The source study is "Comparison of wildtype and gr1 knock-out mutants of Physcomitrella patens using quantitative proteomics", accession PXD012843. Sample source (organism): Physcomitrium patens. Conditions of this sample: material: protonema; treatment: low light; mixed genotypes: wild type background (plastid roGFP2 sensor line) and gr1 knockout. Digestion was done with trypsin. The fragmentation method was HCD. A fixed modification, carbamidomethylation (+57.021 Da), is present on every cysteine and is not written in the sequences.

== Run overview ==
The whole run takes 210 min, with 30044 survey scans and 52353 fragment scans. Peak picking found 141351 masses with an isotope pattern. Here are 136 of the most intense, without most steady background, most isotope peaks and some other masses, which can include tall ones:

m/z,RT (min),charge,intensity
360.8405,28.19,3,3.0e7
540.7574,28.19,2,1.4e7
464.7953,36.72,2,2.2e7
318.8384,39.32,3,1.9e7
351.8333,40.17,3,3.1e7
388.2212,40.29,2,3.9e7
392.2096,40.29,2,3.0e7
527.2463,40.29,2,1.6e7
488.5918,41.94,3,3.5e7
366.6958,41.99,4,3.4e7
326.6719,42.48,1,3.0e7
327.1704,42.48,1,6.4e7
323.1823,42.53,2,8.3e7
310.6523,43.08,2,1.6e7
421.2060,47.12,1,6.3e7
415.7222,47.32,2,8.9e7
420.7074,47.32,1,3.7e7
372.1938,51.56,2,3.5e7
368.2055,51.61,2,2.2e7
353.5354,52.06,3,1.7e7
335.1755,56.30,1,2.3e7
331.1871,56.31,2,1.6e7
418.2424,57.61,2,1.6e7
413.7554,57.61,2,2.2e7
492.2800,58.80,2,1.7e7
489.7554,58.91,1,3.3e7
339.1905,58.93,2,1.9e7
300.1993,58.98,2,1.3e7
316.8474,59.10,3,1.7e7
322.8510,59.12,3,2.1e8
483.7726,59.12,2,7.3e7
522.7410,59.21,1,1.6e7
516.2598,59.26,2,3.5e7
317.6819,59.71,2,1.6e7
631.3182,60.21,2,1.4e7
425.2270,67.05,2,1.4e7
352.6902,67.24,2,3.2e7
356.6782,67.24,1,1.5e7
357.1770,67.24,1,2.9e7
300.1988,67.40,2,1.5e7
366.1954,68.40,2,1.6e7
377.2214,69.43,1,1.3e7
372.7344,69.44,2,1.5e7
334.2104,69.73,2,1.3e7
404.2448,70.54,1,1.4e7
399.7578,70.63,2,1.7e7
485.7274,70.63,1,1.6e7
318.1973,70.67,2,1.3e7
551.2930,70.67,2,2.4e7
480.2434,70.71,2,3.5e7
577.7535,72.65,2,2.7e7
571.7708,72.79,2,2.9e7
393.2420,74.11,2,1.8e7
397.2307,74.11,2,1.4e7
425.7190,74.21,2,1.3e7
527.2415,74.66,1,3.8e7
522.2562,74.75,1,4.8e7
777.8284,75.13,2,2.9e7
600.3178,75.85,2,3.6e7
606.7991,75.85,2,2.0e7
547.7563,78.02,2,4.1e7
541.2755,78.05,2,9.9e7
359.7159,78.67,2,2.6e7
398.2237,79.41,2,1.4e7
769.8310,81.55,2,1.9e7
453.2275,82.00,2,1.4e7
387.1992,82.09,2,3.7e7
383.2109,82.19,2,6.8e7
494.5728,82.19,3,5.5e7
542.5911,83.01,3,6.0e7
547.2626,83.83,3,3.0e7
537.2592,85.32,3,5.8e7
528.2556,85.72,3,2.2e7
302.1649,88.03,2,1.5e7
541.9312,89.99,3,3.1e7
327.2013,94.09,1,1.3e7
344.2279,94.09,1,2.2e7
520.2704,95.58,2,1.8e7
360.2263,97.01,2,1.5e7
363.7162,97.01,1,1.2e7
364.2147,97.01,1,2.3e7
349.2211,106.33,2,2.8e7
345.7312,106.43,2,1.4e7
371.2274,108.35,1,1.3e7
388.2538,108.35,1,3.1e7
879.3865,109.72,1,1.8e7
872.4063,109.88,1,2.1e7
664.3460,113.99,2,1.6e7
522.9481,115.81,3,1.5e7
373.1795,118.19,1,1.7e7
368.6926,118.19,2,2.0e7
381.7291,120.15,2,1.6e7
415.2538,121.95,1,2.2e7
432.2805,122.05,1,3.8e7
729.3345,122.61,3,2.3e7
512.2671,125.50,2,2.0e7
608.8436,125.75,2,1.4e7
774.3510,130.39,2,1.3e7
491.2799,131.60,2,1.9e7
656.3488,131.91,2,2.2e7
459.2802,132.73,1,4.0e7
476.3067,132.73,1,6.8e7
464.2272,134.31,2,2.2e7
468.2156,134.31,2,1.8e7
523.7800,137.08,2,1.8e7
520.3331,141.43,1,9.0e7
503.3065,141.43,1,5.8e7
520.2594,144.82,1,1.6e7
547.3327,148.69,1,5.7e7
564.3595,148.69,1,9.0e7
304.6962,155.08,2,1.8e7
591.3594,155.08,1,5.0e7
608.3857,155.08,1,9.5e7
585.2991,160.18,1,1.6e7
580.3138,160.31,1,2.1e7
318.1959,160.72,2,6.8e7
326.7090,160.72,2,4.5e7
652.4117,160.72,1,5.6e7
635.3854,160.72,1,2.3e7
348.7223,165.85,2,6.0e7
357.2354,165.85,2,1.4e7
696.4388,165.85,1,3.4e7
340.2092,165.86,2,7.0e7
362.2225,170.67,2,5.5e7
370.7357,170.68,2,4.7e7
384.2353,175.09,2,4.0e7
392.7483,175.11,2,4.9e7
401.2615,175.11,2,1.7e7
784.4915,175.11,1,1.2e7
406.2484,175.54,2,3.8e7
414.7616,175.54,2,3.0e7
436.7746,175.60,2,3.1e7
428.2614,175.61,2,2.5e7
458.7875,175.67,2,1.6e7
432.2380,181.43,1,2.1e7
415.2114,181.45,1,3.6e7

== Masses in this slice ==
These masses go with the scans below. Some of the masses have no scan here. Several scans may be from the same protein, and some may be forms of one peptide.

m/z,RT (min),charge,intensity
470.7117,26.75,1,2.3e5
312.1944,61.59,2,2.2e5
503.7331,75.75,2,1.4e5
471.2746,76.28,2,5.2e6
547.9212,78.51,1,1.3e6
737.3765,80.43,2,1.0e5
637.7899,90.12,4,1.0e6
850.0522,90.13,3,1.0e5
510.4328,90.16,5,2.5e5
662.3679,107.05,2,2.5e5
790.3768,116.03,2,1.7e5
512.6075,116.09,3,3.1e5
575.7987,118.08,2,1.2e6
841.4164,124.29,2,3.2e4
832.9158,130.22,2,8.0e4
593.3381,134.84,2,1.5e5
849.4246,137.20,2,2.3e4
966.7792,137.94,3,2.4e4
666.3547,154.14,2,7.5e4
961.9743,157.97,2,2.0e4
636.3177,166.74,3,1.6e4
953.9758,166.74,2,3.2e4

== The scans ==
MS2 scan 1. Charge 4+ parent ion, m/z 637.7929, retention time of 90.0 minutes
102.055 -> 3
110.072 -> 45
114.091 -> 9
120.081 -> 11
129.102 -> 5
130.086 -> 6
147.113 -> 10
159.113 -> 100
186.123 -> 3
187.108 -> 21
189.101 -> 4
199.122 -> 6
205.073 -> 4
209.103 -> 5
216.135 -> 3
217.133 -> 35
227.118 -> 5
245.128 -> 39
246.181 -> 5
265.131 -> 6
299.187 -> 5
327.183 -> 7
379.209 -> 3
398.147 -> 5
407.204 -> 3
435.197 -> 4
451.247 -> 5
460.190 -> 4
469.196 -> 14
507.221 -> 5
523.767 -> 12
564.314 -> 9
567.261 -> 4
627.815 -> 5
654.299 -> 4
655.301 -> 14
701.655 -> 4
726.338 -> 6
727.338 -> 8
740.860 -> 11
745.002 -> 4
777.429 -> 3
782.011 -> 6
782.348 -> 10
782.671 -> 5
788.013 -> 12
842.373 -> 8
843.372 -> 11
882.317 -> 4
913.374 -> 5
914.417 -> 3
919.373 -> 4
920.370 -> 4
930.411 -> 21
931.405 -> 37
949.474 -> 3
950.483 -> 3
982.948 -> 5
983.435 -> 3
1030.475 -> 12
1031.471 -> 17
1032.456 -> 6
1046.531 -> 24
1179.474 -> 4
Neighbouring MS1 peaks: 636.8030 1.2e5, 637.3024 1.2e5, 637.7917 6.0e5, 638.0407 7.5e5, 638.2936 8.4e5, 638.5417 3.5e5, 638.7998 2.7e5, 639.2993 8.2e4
Interpretation: SVEMHHESMPEAHPGDNVGFNVK
Posterior probability: 99%
Matched peaks: 102.055 imm(E), 110.072 imm(H), 120.081 imm(F), 129.102 y1-H2O, 130.086 y1-NH3, 147.113 y1, 159.113 a2, 187.108 b2, 209.103 int. AH, 246.181 y2, 398.147 int. EMH, 435.197 int. PEAH, 460.190 b8-H2O 2+, 469.196 b8 2+, 523.767 y10 2+, 564.314 y5, 627.815 y12 2+, 740.860 y14 2+, 745.002 y20 3+, 777.429 y7, 788.013 y21 3+, 914.417 y17 2+, 919.373 b8-H2O, 920.370 b8-H2O iso1, 949.474 y9, 950.483 y9 iso1, 982.948 y18 2+, 1046.531 y10

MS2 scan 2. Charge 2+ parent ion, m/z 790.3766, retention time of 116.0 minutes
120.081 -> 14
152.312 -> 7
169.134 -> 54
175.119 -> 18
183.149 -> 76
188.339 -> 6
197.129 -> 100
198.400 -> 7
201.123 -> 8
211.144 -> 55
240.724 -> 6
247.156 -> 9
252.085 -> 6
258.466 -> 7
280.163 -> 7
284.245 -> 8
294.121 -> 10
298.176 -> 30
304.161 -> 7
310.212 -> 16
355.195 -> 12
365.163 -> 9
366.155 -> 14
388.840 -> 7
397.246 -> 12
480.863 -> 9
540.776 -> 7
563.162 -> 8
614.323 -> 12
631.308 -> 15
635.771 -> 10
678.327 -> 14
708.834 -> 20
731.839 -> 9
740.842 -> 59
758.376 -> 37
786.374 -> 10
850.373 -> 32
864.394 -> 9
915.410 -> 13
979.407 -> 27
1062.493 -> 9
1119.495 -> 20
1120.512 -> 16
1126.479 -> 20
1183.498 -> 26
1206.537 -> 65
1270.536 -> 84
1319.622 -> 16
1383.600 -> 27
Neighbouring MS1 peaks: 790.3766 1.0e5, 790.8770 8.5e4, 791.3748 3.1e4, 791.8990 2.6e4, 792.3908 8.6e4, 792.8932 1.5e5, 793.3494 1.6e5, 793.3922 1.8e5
Interpretation: VPISGFEGDNM[Oxidation]IER
Posterior probability: 99%
Matched peaks: 120.081 imm(F), 169.134 a2, 175.119 y1, 183.149 int. PI-CO, 197.129 b2, 201.123 int. IS, 211.144 int. PI, 280.163 int. PIS-H2O, 298.176 int. PIS, 304.161 y2, 310.212 b3, 355.195 int. PISG, 397.246 b4, 614.323 y5-CH4SO, 631.308 int. PISGFE, 635.771 y11 2+, 678.327 y5, 731.839 y13-H2O 2+, 740.842 y13 2+, 758.376 precursor-CH4SO 2+, 786.374 y7-CH4SO, 850.373 y7, 915.410 y8-CH4SO, 979.407 y8, 1126.479 y9, 1183.498 y10, 1206.537 y11-CH4SO, 1270.536 y11, 1319.622 y12-CH4SO, 1383.600 y12

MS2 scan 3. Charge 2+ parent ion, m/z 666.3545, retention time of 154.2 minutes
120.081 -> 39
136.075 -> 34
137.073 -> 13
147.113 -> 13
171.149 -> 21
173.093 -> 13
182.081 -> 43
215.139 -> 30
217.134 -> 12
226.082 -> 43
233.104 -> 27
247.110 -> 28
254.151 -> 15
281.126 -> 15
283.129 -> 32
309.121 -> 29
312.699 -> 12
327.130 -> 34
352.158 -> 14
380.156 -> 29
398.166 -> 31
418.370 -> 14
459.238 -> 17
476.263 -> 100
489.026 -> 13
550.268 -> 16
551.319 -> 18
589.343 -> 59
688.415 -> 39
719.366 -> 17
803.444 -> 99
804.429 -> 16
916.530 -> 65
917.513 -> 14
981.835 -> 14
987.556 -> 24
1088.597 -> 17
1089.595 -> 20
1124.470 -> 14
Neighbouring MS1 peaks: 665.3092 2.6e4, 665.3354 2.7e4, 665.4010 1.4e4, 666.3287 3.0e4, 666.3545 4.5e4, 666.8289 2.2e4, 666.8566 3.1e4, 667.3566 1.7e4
Interpretation: ENTALDVLPFGR
Posterior probability: 99%
Matched peaks: 120.081 imm(F), 173.093 int. TA, 226.082 b2-H2O, 327.130 b3-H2O, 398.166 b4-H2O, 459.238 y4-NH3, 476.263 y4, 589.343 y5, 688.415 y6, 803.444 y7, 916.530 y8, 987.556 y9, 1088.597 y10, 1089.595 y10 iso1

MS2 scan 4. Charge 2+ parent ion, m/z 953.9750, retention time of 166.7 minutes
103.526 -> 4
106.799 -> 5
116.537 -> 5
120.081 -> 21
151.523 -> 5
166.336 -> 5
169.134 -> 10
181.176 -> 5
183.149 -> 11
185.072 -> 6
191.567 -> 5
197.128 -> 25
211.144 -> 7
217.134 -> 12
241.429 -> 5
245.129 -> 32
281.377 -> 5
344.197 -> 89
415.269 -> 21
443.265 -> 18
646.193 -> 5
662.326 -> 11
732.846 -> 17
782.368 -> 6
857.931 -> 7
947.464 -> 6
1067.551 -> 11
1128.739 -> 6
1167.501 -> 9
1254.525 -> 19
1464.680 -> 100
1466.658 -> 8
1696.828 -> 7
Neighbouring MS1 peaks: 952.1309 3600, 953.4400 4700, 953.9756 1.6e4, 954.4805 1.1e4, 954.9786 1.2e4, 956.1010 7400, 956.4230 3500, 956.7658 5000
Interpretation: VPFVPISGFEGDNMIER
Posterior probability: 90%
Matched peaks: 120.081 imm(F), 169.134 a2, 183.149 int. PI-CO, 197.128 b2, 211.144 int. PI, 217.134 int. PF-CO, 245.129 int. PF, 344.197 b3, 415.269 a4, 443.265 b4, 662.326 y5, 732.846 y13 2+, 782.368 y14 2+, 1167.501 y10, 1254.525 y11, 1464.680 y13

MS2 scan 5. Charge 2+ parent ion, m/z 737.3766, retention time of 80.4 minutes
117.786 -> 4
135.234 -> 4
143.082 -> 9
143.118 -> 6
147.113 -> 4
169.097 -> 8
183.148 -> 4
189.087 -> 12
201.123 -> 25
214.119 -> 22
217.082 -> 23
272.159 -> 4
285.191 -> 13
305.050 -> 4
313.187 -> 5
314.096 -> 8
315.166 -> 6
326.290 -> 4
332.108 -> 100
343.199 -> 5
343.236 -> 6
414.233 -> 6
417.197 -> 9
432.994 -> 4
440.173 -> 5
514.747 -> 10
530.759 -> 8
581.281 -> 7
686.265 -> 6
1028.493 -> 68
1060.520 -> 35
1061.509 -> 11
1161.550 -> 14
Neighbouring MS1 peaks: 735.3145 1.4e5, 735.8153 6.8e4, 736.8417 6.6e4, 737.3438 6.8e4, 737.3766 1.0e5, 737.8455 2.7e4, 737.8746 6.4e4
Interpretation: AAAVTPLESESAAEK
Posterior probability: 90%
Matched peaks: 143.082 b2, 147.113 y1, 214.119 b3, 272.159 int. AVT, 285.191 a4, 313.187 b4, 343.199 int. AAVT, 414.233 b5, 530.759 y10 2+, 581.281 y11 2+, 1060.520 y10, 1161.550 y11

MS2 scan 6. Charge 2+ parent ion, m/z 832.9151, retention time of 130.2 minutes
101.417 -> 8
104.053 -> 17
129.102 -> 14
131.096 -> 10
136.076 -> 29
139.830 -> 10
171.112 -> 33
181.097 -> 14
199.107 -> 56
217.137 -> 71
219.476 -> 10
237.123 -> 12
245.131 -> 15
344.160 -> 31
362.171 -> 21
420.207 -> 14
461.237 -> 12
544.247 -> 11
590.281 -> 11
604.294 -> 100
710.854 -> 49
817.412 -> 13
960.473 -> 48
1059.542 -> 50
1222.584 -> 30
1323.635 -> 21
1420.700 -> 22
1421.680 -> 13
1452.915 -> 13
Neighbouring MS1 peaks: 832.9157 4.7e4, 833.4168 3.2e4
Interpretation: MLPTYVENLPSGSEK
Posterior probability: 99%
Matched peaks: 104.053 imm(M), 129.102 y1-H2O, 136.076 imm(Y), 171.112 int. PT-CO, 181.097 int. PT-H2O, 199.107 int. PT, 217.137 a2, 245.131 b2, 344.160 int. PTY-H2O, 362.171 int. PTY, 420.207 y4, 461.237 int. PTYV, 590.281 int. PTYVE, 604.294 y6, 710.854 y13 2+, 960.473 y9, 1059.542 y10, 1222.584 y11, 1323.635 y12, 1420.700 y13

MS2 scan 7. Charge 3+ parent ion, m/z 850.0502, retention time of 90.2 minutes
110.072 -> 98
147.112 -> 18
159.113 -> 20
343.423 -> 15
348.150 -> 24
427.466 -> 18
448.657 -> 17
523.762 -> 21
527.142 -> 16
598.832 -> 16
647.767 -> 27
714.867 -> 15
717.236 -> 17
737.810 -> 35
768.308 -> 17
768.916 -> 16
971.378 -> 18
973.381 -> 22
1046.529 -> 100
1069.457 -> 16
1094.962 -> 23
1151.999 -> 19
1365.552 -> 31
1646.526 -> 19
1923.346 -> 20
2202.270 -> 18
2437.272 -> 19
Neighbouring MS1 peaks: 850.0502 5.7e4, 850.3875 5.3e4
Same neutral mass as scan 1, at another charge and at about the same time. Shared peaks include scan 1's y1, y10 and y10 2+.
Interpretation: SVEMHHESMPEAHPGDNVGFNVK
Posterior probability: 90%
Matched peaks: 110.072 imm(H), 147.112 y1, 159.113 a2, 523.762 y10 2+, 647.767 b11 2+, 1046.529 y10, 1094.962 b20 2+, 1151.999 b21 2+, 1365.552 b12

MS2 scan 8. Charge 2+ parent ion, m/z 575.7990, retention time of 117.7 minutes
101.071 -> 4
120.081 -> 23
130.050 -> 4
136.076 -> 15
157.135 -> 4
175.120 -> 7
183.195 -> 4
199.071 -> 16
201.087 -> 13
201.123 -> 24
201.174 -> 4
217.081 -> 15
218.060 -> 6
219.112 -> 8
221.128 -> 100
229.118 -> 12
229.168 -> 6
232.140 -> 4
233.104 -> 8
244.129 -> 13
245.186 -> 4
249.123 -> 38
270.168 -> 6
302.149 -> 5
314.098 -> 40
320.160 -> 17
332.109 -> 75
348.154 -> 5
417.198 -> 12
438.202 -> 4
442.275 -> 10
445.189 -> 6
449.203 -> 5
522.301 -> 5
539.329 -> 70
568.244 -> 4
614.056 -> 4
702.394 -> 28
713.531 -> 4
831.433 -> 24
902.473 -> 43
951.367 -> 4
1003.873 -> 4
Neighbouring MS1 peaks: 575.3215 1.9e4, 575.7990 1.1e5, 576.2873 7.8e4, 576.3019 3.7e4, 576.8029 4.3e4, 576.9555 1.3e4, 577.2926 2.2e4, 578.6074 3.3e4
Interpretation: TFAEYPPLGR
Posterior probability: 99%
Matched peaks: 120.081 imm(F), 136.076 imm(Y), 175.120 y1, 201.087 int. AE, 219.112 int. FA, 221.128 a2, 232.140 y2, 249.123 b2, 270.168 y5 2+, 302.149 b3-H2O, 320.160 b3, 348.154 int. FAE, 442.275 y4, 449.203 b4, 522.301 y5-NH3, 539.329 y5, 702.394 y6, 831.433 y7, 902.473 y8

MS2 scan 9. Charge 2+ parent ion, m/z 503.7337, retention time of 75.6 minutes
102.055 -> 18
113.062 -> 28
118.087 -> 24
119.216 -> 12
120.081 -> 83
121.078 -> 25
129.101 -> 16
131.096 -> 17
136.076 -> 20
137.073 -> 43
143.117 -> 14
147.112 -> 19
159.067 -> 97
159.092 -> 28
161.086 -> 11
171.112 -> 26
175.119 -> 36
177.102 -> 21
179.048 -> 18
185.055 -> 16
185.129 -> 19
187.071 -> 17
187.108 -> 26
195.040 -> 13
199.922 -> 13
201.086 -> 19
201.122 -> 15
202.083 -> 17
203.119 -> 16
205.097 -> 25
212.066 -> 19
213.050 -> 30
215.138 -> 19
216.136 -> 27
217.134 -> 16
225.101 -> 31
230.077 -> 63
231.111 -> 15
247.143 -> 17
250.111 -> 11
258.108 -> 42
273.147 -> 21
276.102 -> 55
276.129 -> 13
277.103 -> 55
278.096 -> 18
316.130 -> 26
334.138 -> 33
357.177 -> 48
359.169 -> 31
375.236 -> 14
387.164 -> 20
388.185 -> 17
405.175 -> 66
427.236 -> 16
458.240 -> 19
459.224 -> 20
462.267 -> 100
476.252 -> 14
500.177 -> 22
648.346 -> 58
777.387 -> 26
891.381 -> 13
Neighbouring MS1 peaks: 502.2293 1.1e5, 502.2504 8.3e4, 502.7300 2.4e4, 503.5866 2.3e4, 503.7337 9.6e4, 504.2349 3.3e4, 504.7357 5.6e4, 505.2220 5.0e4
Interpretation: DNEWSTVR
Posterior probability: 98%
Matched peaks: 102.055 imm(E), 159.092 imm(W), 175.119 y1, 202.083 a2, 212.066 b2-H2O, 213.050 b2-NH3, 230.077 b2, 375.236 y3, 462.267 y4, 648.346 y5, 777.387 y6

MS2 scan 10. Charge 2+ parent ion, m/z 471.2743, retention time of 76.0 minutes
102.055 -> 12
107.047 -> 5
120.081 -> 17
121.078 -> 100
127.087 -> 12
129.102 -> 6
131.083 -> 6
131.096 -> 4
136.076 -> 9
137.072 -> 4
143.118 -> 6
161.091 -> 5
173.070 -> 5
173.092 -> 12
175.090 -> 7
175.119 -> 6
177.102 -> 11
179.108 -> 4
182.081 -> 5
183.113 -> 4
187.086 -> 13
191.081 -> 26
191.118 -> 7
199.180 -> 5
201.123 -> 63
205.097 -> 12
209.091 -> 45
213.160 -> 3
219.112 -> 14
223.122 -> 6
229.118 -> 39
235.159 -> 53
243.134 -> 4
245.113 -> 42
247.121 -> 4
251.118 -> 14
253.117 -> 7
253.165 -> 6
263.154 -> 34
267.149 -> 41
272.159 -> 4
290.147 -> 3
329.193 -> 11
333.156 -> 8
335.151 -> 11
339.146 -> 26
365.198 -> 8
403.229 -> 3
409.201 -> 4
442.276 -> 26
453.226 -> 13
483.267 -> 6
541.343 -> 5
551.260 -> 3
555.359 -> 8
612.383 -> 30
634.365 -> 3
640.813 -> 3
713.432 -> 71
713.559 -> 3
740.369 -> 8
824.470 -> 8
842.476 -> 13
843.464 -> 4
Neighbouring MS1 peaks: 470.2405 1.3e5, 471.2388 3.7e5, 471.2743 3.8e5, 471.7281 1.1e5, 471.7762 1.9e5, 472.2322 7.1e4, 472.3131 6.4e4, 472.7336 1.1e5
Interpretation: VETGIIRPG
Posterior probability: 99%
Matched peaks: 102.055 imm(E), 173.092 y2, 201.123 a2, 229.118 b2, 272.159 int. TGI, 329.193 y3, 442.276 y4, 555.359 y5, 612.383 y6, 713.432 y7, 824.470 y8-H2O, 842.476 y8

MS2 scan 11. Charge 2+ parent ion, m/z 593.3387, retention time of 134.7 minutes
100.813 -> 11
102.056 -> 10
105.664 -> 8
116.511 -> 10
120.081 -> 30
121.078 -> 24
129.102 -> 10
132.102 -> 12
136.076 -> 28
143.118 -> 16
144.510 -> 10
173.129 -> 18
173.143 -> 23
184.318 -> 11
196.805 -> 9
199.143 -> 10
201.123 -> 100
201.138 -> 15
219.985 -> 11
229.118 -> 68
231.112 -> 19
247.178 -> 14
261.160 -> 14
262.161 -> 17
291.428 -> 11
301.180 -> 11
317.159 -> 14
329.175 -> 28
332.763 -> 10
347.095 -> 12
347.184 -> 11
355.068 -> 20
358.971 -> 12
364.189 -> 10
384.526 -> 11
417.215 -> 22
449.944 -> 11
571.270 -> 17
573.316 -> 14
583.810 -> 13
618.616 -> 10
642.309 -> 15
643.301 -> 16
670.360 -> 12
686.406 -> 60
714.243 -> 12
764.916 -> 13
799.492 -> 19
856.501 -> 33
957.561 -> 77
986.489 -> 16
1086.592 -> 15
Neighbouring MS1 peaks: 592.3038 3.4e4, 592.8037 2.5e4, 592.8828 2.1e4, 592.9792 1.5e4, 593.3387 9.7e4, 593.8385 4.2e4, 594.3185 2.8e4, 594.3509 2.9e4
Compared with scan 10, the neutral mass is about 244.13 Da heavier. Shared peaks include that scan's b2. Moved by the same mass: scan 10's y2 to 417.215 (y4 here), y3 to 573.316 (y5 here), y4 to 686.406 (y6 here), y5 to 799.492 (y7 here), y6 to 856.501 (y8 here).
Interpretation: VETGIIRPGML
Posterior probability: 99%
Matched peaks: 102.056 imm(E), 132.102 y1, 201.123 a2, 229.118 b2, 417.215 y4, 573.316 y5, 686.406 y6, 799.492 y7, 856.501 y8, 957.561 y9, 1086.592 y10

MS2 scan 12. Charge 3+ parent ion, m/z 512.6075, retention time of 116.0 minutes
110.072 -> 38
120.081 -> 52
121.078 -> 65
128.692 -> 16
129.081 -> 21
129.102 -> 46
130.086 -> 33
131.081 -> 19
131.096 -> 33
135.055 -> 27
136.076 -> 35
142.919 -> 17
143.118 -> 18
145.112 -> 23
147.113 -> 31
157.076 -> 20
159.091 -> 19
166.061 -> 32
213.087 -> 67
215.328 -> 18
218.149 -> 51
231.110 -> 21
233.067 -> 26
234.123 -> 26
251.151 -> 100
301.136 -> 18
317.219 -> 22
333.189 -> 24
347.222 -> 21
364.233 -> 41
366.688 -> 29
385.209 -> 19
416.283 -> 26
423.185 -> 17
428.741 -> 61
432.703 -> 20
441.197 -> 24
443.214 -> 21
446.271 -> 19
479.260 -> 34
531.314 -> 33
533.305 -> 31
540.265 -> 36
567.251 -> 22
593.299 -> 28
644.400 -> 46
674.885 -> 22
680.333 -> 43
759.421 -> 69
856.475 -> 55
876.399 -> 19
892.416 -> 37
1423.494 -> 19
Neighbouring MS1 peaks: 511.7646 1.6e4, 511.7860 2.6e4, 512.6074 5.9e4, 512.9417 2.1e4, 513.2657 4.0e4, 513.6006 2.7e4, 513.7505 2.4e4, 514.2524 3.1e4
Interpretation: IHLDNSPDLDVVAK
Posterior probability: 99%
Matched peaks: 110.072 imm(H), 129.102 y1-H2O, 130.086 y1-NH3, 147.113 y1, 213.087 int. PD, 218.149 y2, 251.151 b2, 317.219 y3, 364.233 b3, 385.209 int. DVVA, 416.283 y4, 428.741 y8 2+, 441.197 int. PDLD, 443.214 int. DLDV, 479.260 b4, 531.314 y5, 540.265 int. PDLDV, 593.299 b5, 644.400 y6, 680.333 b6, 759.421 y7, 856.475 y8, 892.416 b8

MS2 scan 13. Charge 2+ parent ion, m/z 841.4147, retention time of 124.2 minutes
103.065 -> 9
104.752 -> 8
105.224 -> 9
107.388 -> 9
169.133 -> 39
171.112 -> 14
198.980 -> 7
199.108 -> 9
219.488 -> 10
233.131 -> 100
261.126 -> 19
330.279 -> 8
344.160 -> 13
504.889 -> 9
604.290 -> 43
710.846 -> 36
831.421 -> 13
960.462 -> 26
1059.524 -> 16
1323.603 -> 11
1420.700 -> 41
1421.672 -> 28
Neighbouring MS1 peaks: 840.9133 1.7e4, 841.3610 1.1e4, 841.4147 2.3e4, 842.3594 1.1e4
Interpretation: M[Oxidation]LPTYVENLPSGSEK with an M+1 precursor
Posterior probability: 90%
Matched peaks: 171.112 int. PT-CO, 199.108 int. PT, 233.131 a2, 261.126 b2, 604.290 y6, 710.846 y13 2+, 831.421 y8, 960.462 y9, 1059.524 y10, 1420.700 y13

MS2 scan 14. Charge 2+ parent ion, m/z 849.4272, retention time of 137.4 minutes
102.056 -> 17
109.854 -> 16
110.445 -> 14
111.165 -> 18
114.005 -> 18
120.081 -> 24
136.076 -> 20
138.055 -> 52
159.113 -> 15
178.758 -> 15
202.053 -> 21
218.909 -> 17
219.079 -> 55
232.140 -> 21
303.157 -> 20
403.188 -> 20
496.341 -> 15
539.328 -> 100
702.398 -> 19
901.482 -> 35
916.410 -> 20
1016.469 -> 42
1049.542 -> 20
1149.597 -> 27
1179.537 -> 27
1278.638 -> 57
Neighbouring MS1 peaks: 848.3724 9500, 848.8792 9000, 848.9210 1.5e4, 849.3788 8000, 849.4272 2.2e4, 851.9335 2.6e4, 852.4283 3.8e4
Interpretation: AM[Oxidation]TVETFAQYPPLGR with an M+1 precursor
Posterior probability: 99%
Matched peaks: 102.056 imm(E), 120.081 imm(F), 136.076 imm(Y), 219.079 b2, 232.140 y2, 539.328 y5, 702.398 y6, 901.482 y8, 1149.597 y10, 1278.638 y11

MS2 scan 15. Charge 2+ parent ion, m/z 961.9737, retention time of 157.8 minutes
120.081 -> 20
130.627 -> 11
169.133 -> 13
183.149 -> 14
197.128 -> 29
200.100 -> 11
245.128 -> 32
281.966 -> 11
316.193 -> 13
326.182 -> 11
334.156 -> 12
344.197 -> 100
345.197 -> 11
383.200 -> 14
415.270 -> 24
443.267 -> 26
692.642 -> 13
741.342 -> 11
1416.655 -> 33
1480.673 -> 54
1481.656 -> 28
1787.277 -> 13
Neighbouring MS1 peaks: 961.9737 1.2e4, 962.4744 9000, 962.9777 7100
Against scan 4, the neutral mass is about 16.00 Da heavier. The peaks in common include scan 4's b2, b3 and b4. Shifted by that mass: scan 4's y13 to 1480.673.
Interpretation: VPFVPISGFEGDNM[Oxidation]IER
Posterior probability: 60%
Matched peaks: 120.081 imm(F), 169.133 a2, 197.128 b2, 245.128 int. PF, 326.182 b3-H2O, 344.197 b3, 415.270 a4, 443.267 b4, 1480.673 y13

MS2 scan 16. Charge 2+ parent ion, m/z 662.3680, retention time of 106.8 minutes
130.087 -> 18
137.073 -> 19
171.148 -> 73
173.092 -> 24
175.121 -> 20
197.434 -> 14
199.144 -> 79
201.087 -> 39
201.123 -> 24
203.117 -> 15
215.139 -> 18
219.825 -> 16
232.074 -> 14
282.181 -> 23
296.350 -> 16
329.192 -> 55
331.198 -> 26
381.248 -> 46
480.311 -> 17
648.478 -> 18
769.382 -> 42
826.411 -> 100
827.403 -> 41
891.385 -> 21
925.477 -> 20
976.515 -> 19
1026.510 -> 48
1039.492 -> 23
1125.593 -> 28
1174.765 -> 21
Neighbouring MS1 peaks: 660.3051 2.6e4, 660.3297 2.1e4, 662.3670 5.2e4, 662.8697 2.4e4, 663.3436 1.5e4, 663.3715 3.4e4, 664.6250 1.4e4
Interpretation: VVVTVGPVEDGPR
Posterior probability: 99%
Matched peaks: 171.148 a2, 175.121 y1, 199.144 b2, 201.123 int. VT, 329.192 y3, 381.248 b4-H2O, 480.311 b5-H2O, 769.382 y7, 826.411 y8, 925.477 y9, 1026.510 y10, 1125.593 y11

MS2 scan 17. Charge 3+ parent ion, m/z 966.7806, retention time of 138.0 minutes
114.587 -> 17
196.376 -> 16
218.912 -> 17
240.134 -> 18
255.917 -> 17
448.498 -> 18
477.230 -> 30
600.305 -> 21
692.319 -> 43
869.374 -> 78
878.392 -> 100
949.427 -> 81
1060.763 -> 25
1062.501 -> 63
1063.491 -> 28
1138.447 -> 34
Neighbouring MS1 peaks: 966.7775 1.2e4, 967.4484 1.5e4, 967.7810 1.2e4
Interpretation: SPSTEGVDDYSPSTSNLVIAGEGASDASGK
Posterior probability: 60%
Matched peaks: 477.230 y5, 692.319 y8, 878.392 y10, 949.427 y11, 1062.501 y12, 1063.491 y22 2+, 1138.447 b11

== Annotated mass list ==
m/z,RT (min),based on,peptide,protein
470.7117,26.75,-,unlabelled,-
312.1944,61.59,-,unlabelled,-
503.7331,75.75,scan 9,DNEWSTVR,Uncharacterized protein (A9TG04)
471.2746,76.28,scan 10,VETGIIRPG,Elongation factor 1-alpha (A9SA16)
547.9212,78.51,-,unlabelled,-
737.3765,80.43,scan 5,AAAVTPLESESAAEK,Uncharacterized protein (A9TG04)
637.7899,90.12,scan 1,SVEMHHESMPEAHPGDNVGFNVK,Elongation factor 1-alpha (A9SA16)
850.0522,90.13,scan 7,SVEMHHESMPEAHPGDNVGFNVK,Elongation factor 1-alpha (A9SA16)
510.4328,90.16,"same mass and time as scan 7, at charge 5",SVEMHHESMPEAHPGDNVGFNVK,Elongation factor 1-alpha (A9SA16)
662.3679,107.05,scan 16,VVVTVGPVEDGPR,NAD(P)-binding domain-containing protein (A0A2K1L8C3)
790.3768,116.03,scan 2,VPISGFEGDNM[Oxidation]IER,Elongation factor 1-alpha (A9SA16)
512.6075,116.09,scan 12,IHLDNSPDLDVVAK,HXK1
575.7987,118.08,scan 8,TFAEYPPLGR,Elongation factor 1-alpha (A9SA16)
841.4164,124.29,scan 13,M[Oxidation]LPTYVENLPSGSEK with an M+1 precursor,HXK1
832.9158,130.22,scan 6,MLPTYVENLPSGSEK,HXK1
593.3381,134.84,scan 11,VETGIIRPGML,Elongation factor 1-alpha (A9SA16)
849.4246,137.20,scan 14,AM[Oxidation]TVETFAQYPPLGR with an M+1 precursor,a variant or close relative of Elongation factor 1-alpha (A9SA16)
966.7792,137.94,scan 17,SPSTEGVDDYSPSTSNLVIAGEGASDASGK (uncertain),"NAD(P)-binding domain-containing protein (A0A2K1L8C3), if the peptide is right"
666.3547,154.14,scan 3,ENTALDVLPFGR,NAD(P)-binding domain-containing protein (A0A2K1L8C3)
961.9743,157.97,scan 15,VPFVPISGFEGDNM[Oxidation]IER (uncertain),"Elongation factor 1-alpha (A9SA16), if the peptide is right"
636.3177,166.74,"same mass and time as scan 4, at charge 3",VPFVPISGFEGDNMIER,Elongation factor 1-alpha (A9SA16)
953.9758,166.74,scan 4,VPFVPISGFEGDNMIER,Elongation factor 1-alpha (A9SA16)

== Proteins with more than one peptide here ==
- Scans 1, 2, 4, 7, 8, 10, 11 and 14: 7 peptides of Elongation factor 1-alpha (LOC112288692, A9SA16) or of its close relatives. Scan 15 may belong here too.
- Scans 3 and 16: 2 peptides of NAD(P)-binding domain-containing protein (LOC112284269, A0A2K1L8C3). These scans cover residues 198-209 and 296-308 of its 640 residues. Scan 17 may belong here too.
- Scans 5 and 9: 2 peptides of Uncharacterized protein (LOC112290493, A9TG04). These scans cover residues 408-415 and 580-594 of its 709 residues.
- Scans 6, 12 and 13: 2 peptides of Phosphotransferase (HXK1, Q6X271). These scans cover residues 95-109 and 382-395 of its 513 residues.